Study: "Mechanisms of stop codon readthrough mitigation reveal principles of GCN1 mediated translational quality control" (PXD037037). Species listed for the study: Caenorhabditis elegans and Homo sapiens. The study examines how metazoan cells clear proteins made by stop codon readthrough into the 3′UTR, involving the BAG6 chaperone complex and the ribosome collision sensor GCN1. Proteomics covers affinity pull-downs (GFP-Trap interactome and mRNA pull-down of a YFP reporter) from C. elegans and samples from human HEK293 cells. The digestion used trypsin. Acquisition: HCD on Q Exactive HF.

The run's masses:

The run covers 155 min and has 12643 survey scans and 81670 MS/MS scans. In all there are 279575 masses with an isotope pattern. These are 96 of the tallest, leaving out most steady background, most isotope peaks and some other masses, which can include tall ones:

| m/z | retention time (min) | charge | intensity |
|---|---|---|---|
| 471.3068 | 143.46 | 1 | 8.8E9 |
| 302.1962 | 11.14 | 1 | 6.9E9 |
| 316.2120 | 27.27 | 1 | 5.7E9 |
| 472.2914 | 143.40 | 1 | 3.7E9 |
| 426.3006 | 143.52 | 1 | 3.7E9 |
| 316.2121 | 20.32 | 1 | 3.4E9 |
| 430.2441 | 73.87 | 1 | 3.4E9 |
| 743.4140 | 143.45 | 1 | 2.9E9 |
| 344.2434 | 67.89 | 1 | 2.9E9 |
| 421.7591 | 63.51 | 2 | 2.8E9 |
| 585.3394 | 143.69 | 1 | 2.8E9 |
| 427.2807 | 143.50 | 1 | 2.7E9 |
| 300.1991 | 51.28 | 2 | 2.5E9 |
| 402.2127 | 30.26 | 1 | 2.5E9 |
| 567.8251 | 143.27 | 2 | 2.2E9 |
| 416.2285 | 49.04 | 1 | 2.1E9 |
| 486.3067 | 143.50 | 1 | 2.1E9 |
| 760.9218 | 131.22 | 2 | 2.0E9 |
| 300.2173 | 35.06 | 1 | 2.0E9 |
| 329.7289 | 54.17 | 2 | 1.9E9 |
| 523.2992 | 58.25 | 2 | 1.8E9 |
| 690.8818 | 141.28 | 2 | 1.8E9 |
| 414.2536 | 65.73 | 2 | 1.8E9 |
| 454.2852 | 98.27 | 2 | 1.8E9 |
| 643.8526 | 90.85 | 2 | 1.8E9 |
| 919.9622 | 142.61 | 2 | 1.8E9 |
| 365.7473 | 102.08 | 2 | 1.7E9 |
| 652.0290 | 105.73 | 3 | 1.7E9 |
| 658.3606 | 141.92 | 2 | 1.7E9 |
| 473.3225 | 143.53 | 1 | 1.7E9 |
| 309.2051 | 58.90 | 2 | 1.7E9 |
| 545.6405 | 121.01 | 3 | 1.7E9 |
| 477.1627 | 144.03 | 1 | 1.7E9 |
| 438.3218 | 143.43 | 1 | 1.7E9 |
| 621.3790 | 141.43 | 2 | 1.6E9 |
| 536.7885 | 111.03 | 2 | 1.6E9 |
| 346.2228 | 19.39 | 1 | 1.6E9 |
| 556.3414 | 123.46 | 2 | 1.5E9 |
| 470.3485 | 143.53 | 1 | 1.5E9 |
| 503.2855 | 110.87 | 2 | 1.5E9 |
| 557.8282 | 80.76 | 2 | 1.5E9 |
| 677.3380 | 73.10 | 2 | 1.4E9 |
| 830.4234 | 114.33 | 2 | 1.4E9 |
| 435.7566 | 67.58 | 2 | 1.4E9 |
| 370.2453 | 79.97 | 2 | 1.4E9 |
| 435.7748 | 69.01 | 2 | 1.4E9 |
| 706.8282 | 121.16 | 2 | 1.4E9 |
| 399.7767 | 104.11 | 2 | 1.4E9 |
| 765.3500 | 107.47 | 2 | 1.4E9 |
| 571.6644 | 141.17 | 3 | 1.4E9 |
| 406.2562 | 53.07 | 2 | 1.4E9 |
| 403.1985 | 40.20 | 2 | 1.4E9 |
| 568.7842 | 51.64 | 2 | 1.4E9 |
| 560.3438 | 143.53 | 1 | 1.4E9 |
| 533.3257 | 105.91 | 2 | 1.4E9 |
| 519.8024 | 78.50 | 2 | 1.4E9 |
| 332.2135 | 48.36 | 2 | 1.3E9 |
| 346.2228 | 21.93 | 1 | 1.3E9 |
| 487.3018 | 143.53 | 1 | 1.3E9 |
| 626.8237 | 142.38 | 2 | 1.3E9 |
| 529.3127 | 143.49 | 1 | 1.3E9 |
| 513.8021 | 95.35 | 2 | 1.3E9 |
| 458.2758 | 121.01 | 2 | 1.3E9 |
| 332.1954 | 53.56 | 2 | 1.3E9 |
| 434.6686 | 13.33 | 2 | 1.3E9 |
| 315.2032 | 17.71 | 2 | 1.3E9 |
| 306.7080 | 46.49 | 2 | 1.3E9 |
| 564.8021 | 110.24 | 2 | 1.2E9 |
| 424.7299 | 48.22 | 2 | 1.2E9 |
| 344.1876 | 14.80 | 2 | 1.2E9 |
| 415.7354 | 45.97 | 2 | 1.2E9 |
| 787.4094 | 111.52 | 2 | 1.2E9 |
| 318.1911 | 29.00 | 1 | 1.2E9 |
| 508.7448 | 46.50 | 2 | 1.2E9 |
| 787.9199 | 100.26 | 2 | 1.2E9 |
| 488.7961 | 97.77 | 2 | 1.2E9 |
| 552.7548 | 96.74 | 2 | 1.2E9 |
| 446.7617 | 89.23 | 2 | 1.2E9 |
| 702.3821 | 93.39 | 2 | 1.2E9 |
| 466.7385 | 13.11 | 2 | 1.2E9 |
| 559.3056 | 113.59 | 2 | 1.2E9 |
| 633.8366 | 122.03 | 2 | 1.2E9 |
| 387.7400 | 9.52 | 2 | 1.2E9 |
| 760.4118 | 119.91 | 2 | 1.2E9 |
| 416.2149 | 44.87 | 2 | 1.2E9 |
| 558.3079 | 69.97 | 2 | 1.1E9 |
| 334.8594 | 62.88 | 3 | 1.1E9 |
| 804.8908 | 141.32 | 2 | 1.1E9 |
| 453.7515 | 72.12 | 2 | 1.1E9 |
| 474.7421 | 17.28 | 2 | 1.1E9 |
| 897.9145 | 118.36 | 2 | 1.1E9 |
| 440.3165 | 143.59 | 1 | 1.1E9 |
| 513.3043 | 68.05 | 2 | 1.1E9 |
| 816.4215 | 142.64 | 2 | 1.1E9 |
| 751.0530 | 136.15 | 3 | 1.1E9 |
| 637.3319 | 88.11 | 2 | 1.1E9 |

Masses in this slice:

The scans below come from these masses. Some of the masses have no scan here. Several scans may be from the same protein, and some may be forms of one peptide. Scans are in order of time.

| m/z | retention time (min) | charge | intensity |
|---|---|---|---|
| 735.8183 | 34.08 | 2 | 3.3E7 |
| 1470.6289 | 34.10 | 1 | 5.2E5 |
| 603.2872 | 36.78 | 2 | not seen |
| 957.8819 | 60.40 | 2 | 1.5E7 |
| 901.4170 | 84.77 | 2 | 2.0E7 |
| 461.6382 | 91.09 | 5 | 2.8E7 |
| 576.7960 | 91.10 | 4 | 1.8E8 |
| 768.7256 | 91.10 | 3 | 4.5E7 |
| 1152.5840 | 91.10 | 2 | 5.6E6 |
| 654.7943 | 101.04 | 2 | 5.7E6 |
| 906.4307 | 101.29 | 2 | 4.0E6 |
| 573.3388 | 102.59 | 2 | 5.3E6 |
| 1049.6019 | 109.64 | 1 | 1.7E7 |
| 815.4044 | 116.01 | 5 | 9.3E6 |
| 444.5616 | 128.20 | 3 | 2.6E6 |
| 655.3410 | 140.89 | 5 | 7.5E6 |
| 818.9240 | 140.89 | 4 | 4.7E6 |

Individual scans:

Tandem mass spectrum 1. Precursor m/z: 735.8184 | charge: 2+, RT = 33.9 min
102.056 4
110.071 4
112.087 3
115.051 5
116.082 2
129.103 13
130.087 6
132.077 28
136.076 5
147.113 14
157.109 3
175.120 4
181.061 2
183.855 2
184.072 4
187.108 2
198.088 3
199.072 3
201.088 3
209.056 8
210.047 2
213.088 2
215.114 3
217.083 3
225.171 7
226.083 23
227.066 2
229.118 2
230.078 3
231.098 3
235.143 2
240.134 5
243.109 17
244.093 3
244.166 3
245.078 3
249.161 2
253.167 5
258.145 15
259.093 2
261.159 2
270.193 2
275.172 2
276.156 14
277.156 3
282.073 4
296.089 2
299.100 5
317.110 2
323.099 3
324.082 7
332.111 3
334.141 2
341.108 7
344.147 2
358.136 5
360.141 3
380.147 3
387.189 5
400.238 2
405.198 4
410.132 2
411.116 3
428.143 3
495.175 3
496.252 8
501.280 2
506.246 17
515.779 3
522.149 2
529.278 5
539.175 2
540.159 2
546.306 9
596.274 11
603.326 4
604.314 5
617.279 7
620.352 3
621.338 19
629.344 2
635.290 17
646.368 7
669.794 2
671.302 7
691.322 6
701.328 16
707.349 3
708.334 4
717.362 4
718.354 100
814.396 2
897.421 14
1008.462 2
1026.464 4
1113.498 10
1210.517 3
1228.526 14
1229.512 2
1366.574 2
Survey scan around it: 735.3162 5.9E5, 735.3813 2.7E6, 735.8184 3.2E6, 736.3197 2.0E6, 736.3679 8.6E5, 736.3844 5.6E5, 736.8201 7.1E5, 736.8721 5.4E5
Proposed peptide: NQDSEYVETEEK
Certainty: 0.99
Next best: n/a
Source protein: Vitellogenin-3 (vit-3, Q9N4J2)
Annotated peaks:
b2-NH3	226.08
b2	243.11
y4	506.25
y5	635.29
y2-H2O	258.15
y1	147.11
y7	897.42
y10	1228.53
y2	276.16
y1-H2O	129.10
y9	1113.50
b3-NH3	341.11
y5-H2O	617.28
y1-NH3	130.09
b3	358.14
y3-H2O	387.19
Y immonium	136.08
y3	405.20
y8	1026.46
E immonium	102.06
b4-NH3	428.14
y10-H2O	1210.52
int SEY	380.15
a2	215.11
int ETE	360.14
int DSEY	495.18
int DSE	332.11
y11-H2O^2+	669.79
y8-H2O	1008.46

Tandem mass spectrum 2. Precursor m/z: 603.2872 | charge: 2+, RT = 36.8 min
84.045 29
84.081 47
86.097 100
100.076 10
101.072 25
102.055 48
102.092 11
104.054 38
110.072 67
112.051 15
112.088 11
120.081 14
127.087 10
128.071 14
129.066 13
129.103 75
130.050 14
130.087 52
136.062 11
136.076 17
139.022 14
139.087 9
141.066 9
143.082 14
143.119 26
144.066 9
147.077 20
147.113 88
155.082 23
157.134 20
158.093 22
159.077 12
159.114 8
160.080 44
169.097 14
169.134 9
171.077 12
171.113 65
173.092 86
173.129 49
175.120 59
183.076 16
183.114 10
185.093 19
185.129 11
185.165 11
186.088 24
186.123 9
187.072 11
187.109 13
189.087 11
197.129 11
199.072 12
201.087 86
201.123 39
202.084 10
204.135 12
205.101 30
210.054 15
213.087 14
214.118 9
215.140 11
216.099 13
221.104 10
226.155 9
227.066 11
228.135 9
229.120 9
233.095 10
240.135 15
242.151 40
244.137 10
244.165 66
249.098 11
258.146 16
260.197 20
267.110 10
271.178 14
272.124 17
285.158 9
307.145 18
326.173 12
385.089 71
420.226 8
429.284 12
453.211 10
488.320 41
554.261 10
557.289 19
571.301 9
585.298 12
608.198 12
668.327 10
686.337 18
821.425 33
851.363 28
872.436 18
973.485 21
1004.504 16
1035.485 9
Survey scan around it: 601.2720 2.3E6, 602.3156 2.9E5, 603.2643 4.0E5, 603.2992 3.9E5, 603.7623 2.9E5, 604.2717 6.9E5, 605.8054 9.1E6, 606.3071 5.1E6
Proposed peptide: MTTSVEHLC[+57.0215]K
Certainty: 0.99
Next best: n/a
Source protein: Casein kinase I isoform alpha (kin-19, P42168)
Annotated peaks:
L/I immonium	86.10
y1	147.11
y1-H2O	129.10
H immonium	110.07
y1-NH3	130.09
E immonium	102.06
K-NH3 immonium	84.08
M immonium	104.05
a2	205.10
E-H2O immonium	84.05
y8	973.49
y4	557.29
y2	307.15
y7	872.44
y5	686.34
int SVEH	453.21
b2	233.10
y5-H2O	668.33
y3	420.23

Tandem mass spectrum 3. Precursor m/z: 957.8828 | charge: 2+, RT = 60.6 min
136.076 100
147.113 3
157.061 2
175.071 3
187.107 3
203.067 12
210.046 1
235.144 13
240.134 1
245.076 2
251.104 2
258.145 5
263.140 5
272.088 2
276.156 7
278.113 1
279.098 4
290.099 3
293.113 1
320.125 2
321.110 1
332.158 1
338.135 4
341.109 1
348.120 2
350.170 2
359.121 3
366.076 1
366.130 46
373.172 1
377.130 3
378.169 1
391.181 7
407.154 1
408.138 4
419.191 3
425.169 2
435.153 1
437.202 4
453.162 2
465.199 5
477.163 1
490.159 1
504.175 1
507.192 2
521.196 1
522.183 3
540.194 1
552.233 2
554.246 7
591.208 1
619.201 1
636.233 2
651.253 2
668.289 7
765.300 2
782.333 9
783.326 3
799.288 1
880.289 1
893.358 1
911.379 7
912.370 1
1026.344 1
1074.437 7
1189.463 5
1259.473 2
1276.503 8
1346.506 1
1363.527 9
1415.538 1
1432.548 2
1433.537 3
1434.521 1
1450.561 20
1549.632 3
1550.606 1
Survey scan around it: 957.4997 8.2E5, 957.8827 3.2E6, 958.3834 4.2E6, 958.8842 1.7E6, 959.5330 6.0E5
Proposed peptide: SDYVSSSDYENNYDEK
Certainty: 0.99
Next best: n/a
Source protein: Vitellogenin-3 (vit-3, Q9N4J2)
Annotated peaks:
Y immonium	136.08
b3	366.13
y12	1450.56
int YV-CO	235.14
b2	203.07
y11	1363.53
y6	782.33
y10	1276.50
y3	391.18
y4	554.25
y8	1074.44
y2	276.16
y5	668.29
y7	911.38
y9	1189.46
int YV	263.14
y2-H2O	258.15
b4	465.20
int DYE	408.14
a4	437.20
a3	338.14
int DY	279.10
y12-NH3	1433.54
y1	147.11
int VS	187.11
int DYEN	522.18
a2	175.07
int SSD	290.10
int SSSD	377.13
y13	1549.63
y6-NH3	765.30
b5	552.23
int YVS	350.17
y12-H2O	1432.55
int DY-CO	251.10
int SSDY	453.16
b3-H2O	348.12
int DE	245.08
y10-NH3	1259.47
int SSD-H2O	272.09
y11-NH3	1346.51
int YE	293.11
y7-H2O	893.36
int YVS-H2O	332.16
int DYV	378.17
int NY	278.11
y3-H2O	373.17
int YENN	521.20
int YEN	407.15

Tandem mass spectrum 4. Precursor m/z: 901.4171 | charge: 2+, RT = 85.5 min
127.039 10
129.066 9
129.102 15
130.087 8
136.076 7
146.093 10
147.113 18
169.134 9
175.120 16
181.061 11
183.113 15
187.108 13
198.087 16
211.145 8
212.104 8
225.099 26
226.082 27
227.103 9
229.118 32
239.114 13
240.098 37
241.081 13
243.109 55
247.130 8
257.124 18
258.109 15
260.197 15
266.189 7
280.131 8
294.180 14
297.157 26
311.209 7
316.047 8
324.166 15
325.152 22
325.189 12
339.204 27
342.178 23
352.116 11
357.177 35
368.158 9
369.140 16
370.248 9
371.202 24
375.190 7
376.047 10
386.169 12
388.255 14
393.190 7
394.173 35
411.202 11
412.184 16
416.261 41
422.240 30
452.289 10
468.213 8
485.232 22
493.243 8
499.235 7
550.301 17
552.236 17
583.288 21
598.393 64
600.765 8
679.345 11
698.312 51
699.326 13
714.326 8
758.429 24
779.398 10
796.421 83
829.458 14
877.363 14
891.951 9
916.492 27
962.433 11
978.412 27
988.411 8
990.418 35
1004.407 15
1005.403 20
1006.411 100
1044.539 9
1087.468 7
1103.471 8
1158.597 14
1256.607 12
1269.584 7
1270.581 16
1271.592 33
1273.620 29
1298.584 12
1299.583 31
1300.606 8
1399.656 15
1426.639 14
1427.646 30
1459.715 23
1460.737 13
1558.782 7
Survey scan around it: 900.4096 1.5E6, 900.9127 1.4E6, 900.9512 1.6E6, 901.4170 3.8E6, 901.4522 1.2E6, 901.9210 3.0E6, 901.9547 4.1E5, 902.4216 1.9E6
Proposed peptide: unknown

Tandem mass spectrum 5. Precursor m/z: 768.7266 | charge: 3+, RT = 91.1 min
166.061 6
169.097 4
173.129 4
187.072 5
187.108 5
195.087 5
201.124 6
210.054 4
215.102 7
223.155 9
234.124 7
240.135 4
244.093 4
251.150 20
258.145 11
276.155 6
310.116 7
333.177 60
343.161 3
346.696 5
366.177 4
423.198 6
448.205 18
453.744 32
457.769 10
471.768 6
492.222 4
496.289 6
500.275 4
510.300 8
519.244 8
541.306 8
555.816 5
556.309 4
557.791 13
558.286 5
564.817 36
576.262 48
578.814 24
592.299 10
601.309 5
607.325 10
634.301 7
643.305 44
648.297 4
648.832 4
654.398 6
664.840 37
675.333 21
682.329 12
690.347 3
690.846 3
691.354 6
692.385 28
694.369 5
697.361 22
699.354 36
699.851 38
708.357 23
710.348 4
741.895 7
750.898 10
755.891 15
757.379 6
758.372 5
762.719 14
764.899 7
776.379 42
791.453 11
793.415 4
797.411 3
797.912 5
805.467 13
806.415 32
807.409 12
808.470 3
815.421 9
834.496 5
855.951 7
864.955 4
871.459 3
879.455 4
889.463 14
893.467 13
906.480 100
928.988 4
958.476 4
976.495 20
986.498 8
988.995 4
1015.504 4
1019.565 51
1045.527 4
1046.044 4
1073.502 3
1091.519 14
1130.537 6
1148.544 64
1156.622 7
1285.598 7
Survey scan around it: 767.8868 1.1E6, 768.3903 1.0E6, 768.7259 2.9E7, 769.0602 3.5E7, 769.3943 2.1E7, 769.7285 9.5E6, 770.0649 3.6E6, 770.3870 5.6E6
Proposed peptide: VDLGRLHDLHGDSITVGADGEK
Certainty: 0.99
Next best: n/a
Source protein: Small ribosomal subunit protein eS1 (rps-3A, P48154)
Annotated peaks:
b8	906.48
y12	1148.54
y3	333.18
b9	1019.57
y6	576.26
y13^2+	643.31
y8	776.38
y14^2+	699.85
b12^2+	664.84
b13-H2O^2+	699.35
b15-H2O^2+	806.42
b8^2+	453.74
b10^2+	578.81
b13^2+	708.36
y20^3+	697.36
y7	675.33
y10	976.50
int LH	251.15
y4	448.21
b14-H2O^2+	755.89
y11	1091.52
y9	889.46
prec-H2O^3+	762.72
b17^2+	893.47
y2-H2O	258.15
b7	791.45
b11^2+	607.33
int LH-CO	223.16
b15^2+	815.42
y5	519.24
b5	541.31
b19^2+	986.50
b2	215.10
b10	1156.62
y13	1285.60
int HGD	310.12
b14^2+	764.90
y13-H2O^2+	634.30
b16-H2O^2+	855.95
y12-H2O	1130.54
b6	654.40
y2	276.16
int DLHG	423.20
int SI	201.12
int HG	195.09
int AD	187.07
y8-H2O	758.37
a2	187.11
b16^2+	864.96
int GAD	244.09
b18^2+	928.99
int LHD	366.18
y20^2+	1045.53
int SI-CO	173.13
y10-H2O	958.48
y19^2+	989.00
y14-H2O^2+	690.85
int VGAD	343.16
y9-H2O	871.46
y11-H2O	1073.50

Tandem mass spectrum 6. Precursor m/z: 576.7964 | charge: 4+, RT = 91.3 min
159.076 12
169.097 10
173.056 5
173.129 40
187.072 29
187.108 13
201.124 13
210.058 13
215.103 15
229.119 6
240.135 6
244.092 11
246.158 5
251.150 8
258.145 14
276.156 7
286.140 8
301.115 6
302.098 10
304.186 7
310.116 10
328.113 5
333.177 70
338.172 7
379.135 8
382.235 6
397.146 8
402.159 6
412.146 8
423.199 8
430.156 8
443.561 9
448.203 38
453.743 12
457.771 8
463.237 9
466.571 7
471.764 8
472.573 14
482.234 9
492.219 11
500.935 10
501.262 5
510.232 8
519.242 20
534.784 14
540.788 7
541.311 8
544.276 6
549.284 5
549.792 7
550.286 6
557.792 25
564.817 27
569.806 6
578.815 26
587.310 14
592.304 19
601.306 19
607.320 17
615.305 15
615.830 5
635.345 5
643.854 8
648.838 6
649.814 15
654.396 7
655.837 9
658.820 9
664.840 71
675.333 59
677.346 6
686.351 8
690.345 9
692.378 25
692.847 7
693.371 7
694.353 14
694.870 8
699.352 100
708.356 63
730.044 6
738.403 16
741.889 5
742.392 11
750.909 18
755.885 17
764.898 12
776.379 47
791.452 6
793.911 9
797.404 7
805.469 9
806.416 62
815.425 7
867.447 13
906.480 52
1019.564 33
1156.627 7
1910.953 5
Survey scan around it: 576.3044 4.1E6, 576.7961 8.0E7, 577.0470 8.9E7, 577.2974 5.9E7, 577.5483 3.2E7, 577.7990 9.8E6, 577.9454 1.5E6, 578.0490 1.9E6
The same neutral mass as scan 5, at another charge and at about the same time. The peaks in common include that scan's b14^2+, b15^2+, y2, y3, y4, y5, y7 and y8.
Proposed peptide: VDLGRLHDLHGDSITVGADGEK
Certainty: 0.99
Next best: n/a
Source protein: Small ribosomal subunit protein eS1 (rps-3A, P48154)
Annotated peaks:
b13-H2O^2+	699.35
b12^2+	664.84
y3	333.18
b13^2+	708.36
b15-H2O^2+	806.42
y7	675.33
b8	906.48
y8	776.38
int SI-CO	173.13
y4	448.20
b9	1019.56
int AD	187.07
b10^2+	578.82
y5	519.24
b11^2+	607.32
b2	215.10
y2-H2O	258.15
b13^3+	472.57
a2	187.11
int SI	201.12
b8^2+	453.74
b14^2+	764.90
int AD-CO	159.08
int GAD	244.09
int DGE	302.10
int HGD	310.12
b12-H2O^2+	655.84
b12^3+	443.56
int DLHG	423.20
int LH	251.15
int HGDS	397.15
int DLG	286.14
b5	541.31
y2	276.16
b15^2+	815.43
b6	654.40
y7^2+	338.17
b10	1156.63
b7	791.45
int DL	229.12
int GADG	301.12
b10-H2O^2+	569.81
int GD	173.06

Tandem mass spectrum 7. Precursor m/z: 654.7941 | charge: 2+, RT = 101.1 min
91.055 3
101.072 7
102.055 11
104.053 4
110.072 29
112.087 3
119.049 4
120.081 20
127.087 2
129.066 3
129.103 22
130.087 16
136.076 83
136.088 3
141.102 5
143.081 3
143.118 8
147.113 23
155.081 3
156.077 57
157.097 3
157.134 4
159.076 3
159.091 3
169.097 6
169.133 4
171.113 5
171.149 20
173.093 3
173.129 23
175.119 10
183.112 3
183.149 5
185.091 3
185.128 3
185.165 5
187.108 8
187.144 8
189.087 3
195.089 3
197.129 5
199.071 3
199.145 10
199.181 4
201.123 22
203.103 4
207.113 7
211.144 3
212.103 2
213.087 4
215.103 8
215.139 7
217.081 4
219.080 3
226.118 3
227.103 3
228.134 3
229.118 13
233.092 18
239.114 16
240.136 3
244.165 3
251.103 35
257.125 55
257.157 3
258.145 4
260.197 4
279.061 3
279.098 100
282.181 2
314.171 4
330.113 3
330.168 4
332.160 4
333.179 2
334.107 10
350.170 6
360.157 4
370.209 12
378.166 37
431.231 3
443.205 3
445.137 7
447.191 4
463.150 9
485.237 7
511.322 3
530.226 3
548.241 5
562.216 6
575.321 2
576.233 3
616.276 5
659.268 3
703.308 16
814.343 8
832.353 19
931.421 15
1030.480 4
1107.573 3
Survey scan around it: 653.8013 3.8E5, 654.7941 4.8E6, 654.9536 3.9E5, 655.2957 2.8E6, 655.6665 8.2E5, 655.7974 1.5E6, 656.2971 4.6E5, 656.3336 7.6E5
Proposed peptide: YDVVESMDITH
Certainty: 0.99
Next best: n/a
Source protein: Proteasome subunit beta (pbs-2, O62102)
Annotated peaks:
b2	279.10
Y immonium	136.08
y1	156.08
y2	257.13
b3	378.17
a2	251.10
H immonium	110.07
int VE-CO	201.12
int VV-CO	171.15
y7	832.35
y6	703.31
y2-H2O	239.11
y8	931.42
int VE	229.12
y3	370.21
E immonium	102.06
int SMD	334.11
int VV	199.15
int ESMD	463.15
int IT-CO	187.14
y7-H2O	814.34
int DV-CO	187.11
int DV	215.10
int IT	215.14
y4	485.24
a3	350.17
y5	616.28
int IT-H2O	197.13
M immonium	104.05
y9	1030.48
b3-H2O	360.16
int VESM	447.19
int ES	217.08
int DIT	330.17
int DVV	314.17
int ES-H2O	199.07
int SM	219.08
int ES-CO	189.09

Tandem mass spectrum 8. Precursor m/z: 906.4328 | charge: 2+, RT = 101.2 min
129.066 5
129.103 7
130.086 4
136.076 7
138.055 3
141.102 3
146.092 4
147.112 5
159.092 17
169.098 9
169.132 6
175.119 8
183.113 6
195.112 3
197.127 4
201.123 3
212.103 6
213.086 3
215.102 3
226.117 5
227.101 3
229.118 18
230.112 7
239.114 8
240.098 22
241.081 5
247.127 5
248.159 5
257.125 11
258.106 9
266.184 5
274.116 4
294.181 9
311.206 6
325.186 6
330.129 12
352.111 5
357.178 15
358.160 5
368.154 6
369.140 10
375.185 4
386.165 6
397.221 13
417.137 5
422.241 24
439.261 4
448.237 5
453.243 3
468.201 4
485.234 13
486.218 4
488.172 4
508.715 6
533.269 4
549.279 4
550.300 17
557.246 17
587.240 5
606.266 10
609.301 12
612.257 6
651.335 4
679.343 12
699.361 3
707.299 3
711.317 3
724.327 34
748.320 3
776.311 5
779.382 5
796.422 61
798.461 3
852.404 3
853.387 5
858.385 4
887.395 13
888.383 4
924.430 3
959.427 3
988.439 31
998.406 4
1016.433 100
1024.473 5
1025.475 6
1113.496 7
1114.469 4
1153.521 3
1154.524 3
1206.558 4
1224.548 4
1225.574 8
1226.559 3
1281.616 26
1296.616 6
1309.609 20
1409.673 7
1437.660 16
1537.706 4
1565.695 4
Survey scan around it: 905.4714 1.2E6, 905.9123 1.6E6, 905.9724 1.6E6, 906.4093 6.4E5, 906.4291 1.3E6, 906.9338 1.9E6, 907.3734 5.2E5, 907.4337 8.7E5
Proposed peptide: [+26.0157]-VDRPDDYEPPVQQEV
Certainty: 0.80
Next best: n/a
Source protein: Small ribosomal subunit protein eS1 (rps-3A, P48154), if the peptide is right
Annotated peaks:
b8	1016.43
y7	796.42
b6	724.33
a8	988.44
a11	1281.62
int PPVQ	422.24
int QE-H2O	240.10
b11	1309.61
y2-H2O	229.12
b9^2+	557.25
int PPVQQ	550.30
b12	1437.66
y3-H2O	357.18
b3	397.22
y4-H2O	485.23
b7	887.40
b5	609.30
int PPVQQE	679.34
int QQ	257.13
int PPV	294.18
int QE	258.11
a12	1409.67
b9	1113.50
int QE-CO	230.11
Y immonium	136.08
int PVQ	325.19
int QQE	386.17
b8^2+	508.72
int QQE-H2O	368.15
int PV-CO	169.13
y2	247.13
y3-NH3	358.16
y7-NH3	779.38
int PV	197.13
y4-NH3	486.22
b8-H2O	998.41
b13	1565.70
y3	375.19
int PP	195.11
int PVQQ	453.24
int PD	213.09
b6-NH3	707.30
y6	699.36
int EP	227.10

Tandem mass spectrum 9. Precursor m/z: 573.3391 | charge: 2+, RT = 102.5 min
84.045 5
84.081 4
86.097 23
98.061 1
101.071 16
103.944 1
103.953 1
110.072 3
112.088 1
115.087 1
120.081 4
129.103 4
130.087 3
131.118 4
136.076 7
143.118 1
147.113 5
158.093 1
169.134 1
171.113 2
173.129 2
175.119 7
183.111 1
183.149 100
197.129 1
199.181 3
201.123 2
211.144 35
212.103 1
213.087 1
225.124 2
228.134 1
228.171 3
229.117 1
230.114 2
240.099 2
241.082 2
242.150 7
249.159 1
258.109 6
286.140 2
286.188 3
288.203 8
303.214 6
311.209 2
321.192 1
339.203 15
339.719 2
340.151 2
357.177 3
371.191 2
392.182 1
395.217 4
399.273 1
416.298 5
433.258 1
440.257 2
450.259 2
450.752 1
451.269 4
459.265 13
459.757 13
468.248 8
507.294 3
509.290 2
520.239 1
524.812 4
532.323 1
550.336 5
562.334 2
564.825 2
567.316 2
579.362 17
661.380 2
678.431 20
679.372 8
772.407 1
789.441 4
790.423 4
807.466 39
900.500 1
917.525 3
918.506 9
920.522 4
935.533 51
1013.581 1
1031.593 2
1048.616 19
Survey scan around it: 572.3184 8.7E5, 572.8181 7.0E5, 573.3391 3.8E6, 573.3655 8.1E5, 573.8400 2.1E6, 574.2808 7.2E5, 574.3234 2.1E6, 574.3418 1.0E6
Proposed peptide: PLQEVYIRK
Certainty: 0.99
Next best: n/a
Source protein: Small ribosomal subunit protein eS1 (rps-3A, P48154)
Annotated peaks:
a2	183.15
y7	935.53
y6	807.47
b2	211.14
L/I immonium	86.10
y5	678.43
y8	1048.62
y4	579.36
Q immonium	101.07
b3	339.20
y7-NH3^2+	459.76
y7-H2O^2+	459.27
y7-NH3	918.51
b4	468.25
int LQ	242.15
Y immonium	136.08
y2	303.21
int QE	258.11
y1	147.11
E-H2O immonium	84.05
y3	416.30
y1-H2O	129.10
y8^2+	524.81
K-NH3 immonium	84.08
y7-H2O	917.53
y2-NH3	286.19
int QEV	357.18
y1-NH3	130.09
int LQE	371.19
int EV-CO	201.12
y4-NH3	562.33
int QE-H2O	240.10
prec-NH3^2+	564.83
y5^2+	339.72
a3	311.21
b5	567.32
int QE-CO	230.11
y8-NH3	1031.59
int QEVY	520.24
R-NH3 immonium	112.09
int EV	229.12
y3-NH3	399.27
int YIR	433.26
int VYIR	532.32
int EVY	392.18
b3-H2O	321.19

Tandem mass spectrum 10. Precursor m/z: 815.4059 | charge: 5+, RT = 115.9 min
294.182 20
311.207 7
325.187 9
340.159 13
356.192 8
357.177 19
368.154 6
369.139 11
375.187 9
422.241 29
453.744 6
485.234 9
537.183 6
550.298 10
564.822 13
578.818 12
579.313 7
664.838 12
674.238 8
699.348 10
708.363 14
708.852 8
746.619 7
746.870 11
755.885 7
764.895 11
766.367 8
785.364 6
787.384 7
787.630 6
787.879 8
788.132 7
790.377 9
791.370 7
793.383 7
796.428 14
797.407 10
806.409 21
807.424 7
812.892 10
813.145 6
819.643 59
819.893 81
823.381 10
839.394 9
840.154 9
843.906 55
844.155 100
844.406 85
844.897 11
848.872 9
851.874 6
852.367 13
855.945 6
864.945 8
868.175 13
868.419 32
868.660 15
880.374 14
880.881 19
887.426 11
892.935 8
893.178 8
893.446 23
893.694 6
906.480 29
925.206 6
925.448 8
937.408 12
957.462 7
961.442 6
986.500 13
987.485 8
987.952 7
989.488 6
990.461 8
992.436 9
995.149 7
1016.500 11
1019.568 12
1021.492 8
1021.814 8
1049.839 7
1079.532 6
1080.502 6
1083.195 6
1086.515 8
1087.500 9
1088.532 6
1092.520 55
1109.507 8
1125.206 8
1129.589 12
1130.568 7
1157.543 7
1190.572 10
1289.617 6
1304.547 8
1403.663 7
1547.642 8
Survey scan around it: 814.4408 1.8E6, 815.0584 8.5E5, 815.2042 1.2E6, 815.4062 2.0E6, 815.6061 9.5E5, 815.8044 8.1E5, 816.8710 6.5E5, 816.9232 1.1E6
Proposed peptide: VDLGRLHDLHGDSITVGADGEKVDRPDDYEPPVQQEV selected as M+2
Certainty: 0.90
Next best: n/a
Source protein: Small ribosomal subunit protein eS1 (rps-3A, P48154)
Annotated peaks:
b30^3+	1092.52
int PPVQ	422.24
b8	906.48
b15-H2O^2+	806.41
int PPV	294.18
y3-H2O	357.18
y7	796.43
b13^2+	708.36
b19^2+	986.50
b12^2+	664.84
b9	1019.57
b10^2+	578.82
b14^2+	764.90
b13-H2O^2+	699.35
int PPVQQ	550.30
y3	375.19
y4-H2O	485.23
int PVQ	325.19
b16^2+	864.95
y8	925.45
int VQQ	356.19
b14-H2O^2+	755.89
y16^2+	957.46
b28^3+	995.15
b16-H2O^2+	855.95
b21^2+	1079.53
y9	1088.53
b8^2+	453.74

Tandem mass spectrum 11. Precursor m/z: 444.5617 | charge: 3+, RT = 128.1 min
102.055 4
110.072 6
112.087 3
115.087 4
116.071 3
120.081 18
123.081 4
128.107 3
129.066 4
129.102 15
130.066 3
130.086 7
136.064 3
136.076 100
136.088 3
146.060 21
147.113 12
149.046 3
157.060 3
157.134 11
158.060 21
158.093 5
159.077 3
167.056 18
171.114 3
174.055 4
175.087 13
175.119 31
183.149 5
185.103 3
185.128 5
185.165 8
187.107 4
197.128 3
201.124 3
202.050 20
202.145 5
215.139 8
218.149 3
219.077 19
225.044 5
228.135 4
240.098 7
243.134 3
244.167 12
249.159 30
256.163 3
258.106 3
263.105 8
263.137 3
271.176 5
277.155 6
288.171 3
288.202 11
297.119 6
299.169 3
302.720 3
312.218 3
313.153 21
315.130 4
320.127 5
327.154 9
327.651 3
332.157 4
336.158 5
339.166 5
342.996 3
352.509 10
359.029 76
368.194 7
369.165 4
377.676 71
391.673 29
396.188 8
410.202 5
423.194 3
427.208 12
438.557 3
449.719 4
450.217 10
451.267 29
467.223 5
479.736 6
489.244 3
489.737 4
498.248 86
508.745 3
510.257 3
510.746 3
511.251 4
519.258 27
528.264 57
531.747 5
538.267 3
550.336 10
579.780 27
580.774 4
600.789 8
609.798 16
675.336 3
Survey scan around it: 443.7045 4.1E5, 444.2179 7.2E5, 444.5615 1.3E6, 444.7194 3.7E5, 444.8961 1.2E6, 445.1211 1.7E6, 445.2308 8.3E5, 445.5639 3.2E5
Proposed peptide: LYPLQEVYIR and a calcium ion in place of two protons (+37.947 Da), position not fixed by the fragments
Certainty: 0.90
Next best: n/a
Source protein: Small ribosomal subunit protein eS1 (rps-3A, P48154)
Annotated peaks:
Y immonium	136.08
y8^2+	528.26
y1	175.12
a2	249.16
y3	451.27
y8-H2O^2+	519.26
y9^2+	609.80
y2	288.20
y8^3+	352.51
y4	550.34
y9-H2O^2+	600.79
b2	277.16
y7^2+	479.74
y2-NH3	271.18
y1-NH3	158.09
y6^2+	423.19
prec-H2O^3+	438.56
R-NH3 immonium	112.09

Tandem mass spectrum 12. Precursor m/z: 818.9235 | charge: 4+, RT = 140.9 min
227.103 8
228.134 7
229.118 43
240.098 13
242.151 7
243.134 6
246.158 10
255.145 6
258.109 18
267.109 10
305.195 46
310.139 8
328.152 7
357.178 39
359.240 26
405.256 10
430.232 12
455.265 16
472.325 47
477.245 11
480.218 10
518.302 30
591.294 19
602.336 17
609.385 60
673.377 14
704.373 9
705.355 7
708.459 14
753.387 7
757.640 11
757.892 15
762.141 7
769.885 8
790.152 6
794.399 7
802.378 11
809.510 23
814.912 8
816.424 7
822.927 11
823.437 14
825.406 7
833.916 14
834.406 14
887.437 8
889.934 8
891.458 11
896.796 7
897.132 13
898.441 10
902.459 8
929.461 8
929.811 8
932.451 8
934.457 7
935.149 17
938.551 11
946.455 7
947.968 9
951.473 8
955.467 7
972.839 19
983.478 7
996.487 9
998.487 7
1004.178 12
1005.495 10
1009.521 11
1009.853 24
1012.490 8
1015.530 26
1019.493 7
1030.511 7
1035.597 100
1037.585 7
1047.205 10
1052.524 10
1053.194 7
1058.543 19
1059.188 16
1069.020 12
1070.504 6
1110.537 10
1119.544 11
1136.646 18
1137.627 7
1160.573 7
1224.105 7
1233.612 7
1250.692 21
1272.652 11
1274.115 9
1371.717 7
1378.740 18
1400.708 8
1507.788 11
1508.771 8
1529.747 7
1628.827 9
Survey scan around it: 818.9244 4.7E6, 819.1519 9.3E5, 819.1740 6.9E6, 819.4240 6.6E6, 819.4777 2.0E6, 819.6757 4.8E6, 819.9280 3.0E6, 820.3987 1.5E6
Proposed peptide: VEQLDEIFRQIQEHEQNTPETVHLIAR
Certainty: 0.99
Next best: n/a
Source protein: Vitellogenin-3 (vit-3, Q9N4J2)
Annotated peaks:
y9	1035.60
y5	609.39
y4	472.33
y5^2+	305.20
b2	229.12
b3	357.18
y9^2+	518.30
y3	359.24
y25^3+	1015.53
b25^3+	1009.85
y7	809.51
y11	1250.69
y26^3+	1058.54
y24^3+	972.84
y10	1136.65
y12	1378.74
int EQ	258.11
y23^3+	935.15
y6	708.46
y22^3+ M+1	897.13
int EQ-H2O	240.10
b17^2+	1069.02
y13	1507.79
b18^2+	1119.54
y14^2+	822.93
y8	938.55
int EH	267.11
y2	246.16
y7^2+	405.26
b18-H2O^2+	1110.54
b13	1628.83
b21-H2O^2+	1274.12
b15^2+	947.97
int PE	227.10
b13^2+	814.91
y16^2+	951.47
y15^2+	887.44
int TPE-H2O	310.14
int QL	242.15
b23^3+	934.46
y22^3+	896.80
int TPE	328.15
b11	1371.72
int EI	243.13

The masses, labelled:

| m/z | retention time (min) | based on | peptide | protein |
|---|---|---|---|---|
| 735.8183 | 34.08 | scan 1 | NQDSEYVETEEK | vit-3 |
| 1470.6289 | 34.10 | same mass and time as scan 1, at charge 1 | NQDSEYVETEEK | vit-3 |
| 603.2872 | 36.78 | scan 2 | MTTSVEHLC[+57.0215]K | kin-19 |
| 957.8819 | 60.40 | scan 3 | SDYVSSSDYENNYDEK | vit-3 |
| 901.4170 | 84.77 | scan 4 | unlabelled | - |
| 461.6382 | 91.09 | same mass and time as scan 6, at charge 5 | VDLGRLHDLHGDSITVGADGEK | rps-3A |
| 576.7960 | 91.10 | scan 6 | VDLGRLHDLHGDSITVGADGEK | rps-3A |
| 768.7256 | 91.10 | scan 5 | VDLGRLHDLHGDSITVGADGEK | rps-3A |
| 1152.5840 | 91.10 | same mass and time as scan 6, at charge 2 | VDLGRLHDLHGDSITVGADGEK | rps-3A |
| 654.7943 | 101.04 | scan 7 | YDVVESMDITH | pbs-2 |
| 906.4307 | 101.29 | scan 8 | [+26.0157]-VDRPDDYEPPVQQEV (uncertain) | rps-3A, if the peptide is right |
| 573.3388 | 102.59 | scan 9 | PLQEVYIRK | rps-3A |
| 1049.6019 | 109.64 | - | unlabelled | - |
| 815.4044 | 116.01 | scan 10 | VDLGRLHDLHGDSITVGADGEKVDRPDDYEPPVQQEV selected as M+2 | rps-3A |
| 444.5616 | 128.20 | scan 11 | LYPLQEVYIR plus a calcium ion in place of two protons (+37.947 Da), site not determined | rps-3A |
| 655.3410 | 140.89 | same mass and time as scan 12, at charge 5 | VEQLDEIFRQIQEHEQNTPETVHLIAR | vit-3 |
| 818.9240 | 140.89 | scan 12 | VEQLDEIFRQIQEHEQNTPETVHLIAR | vit-3 |

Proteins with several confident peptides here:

- Scans 1, 3 and 12: 3 peptides of Vitellogenin-3 (vit-3, Q9N4J2). These scans cover residues 330-356, 949-960 and 1498-1513 of its 1603 residues.
- Scans 5, 6, 9, 10 and 11: 4 peptides of Small ribosomal subunit protein eS1 (rps-3A, P48154). These scans cover residues 202-212 and 221-257 of its 257 residues. Scan 8 may belong here too.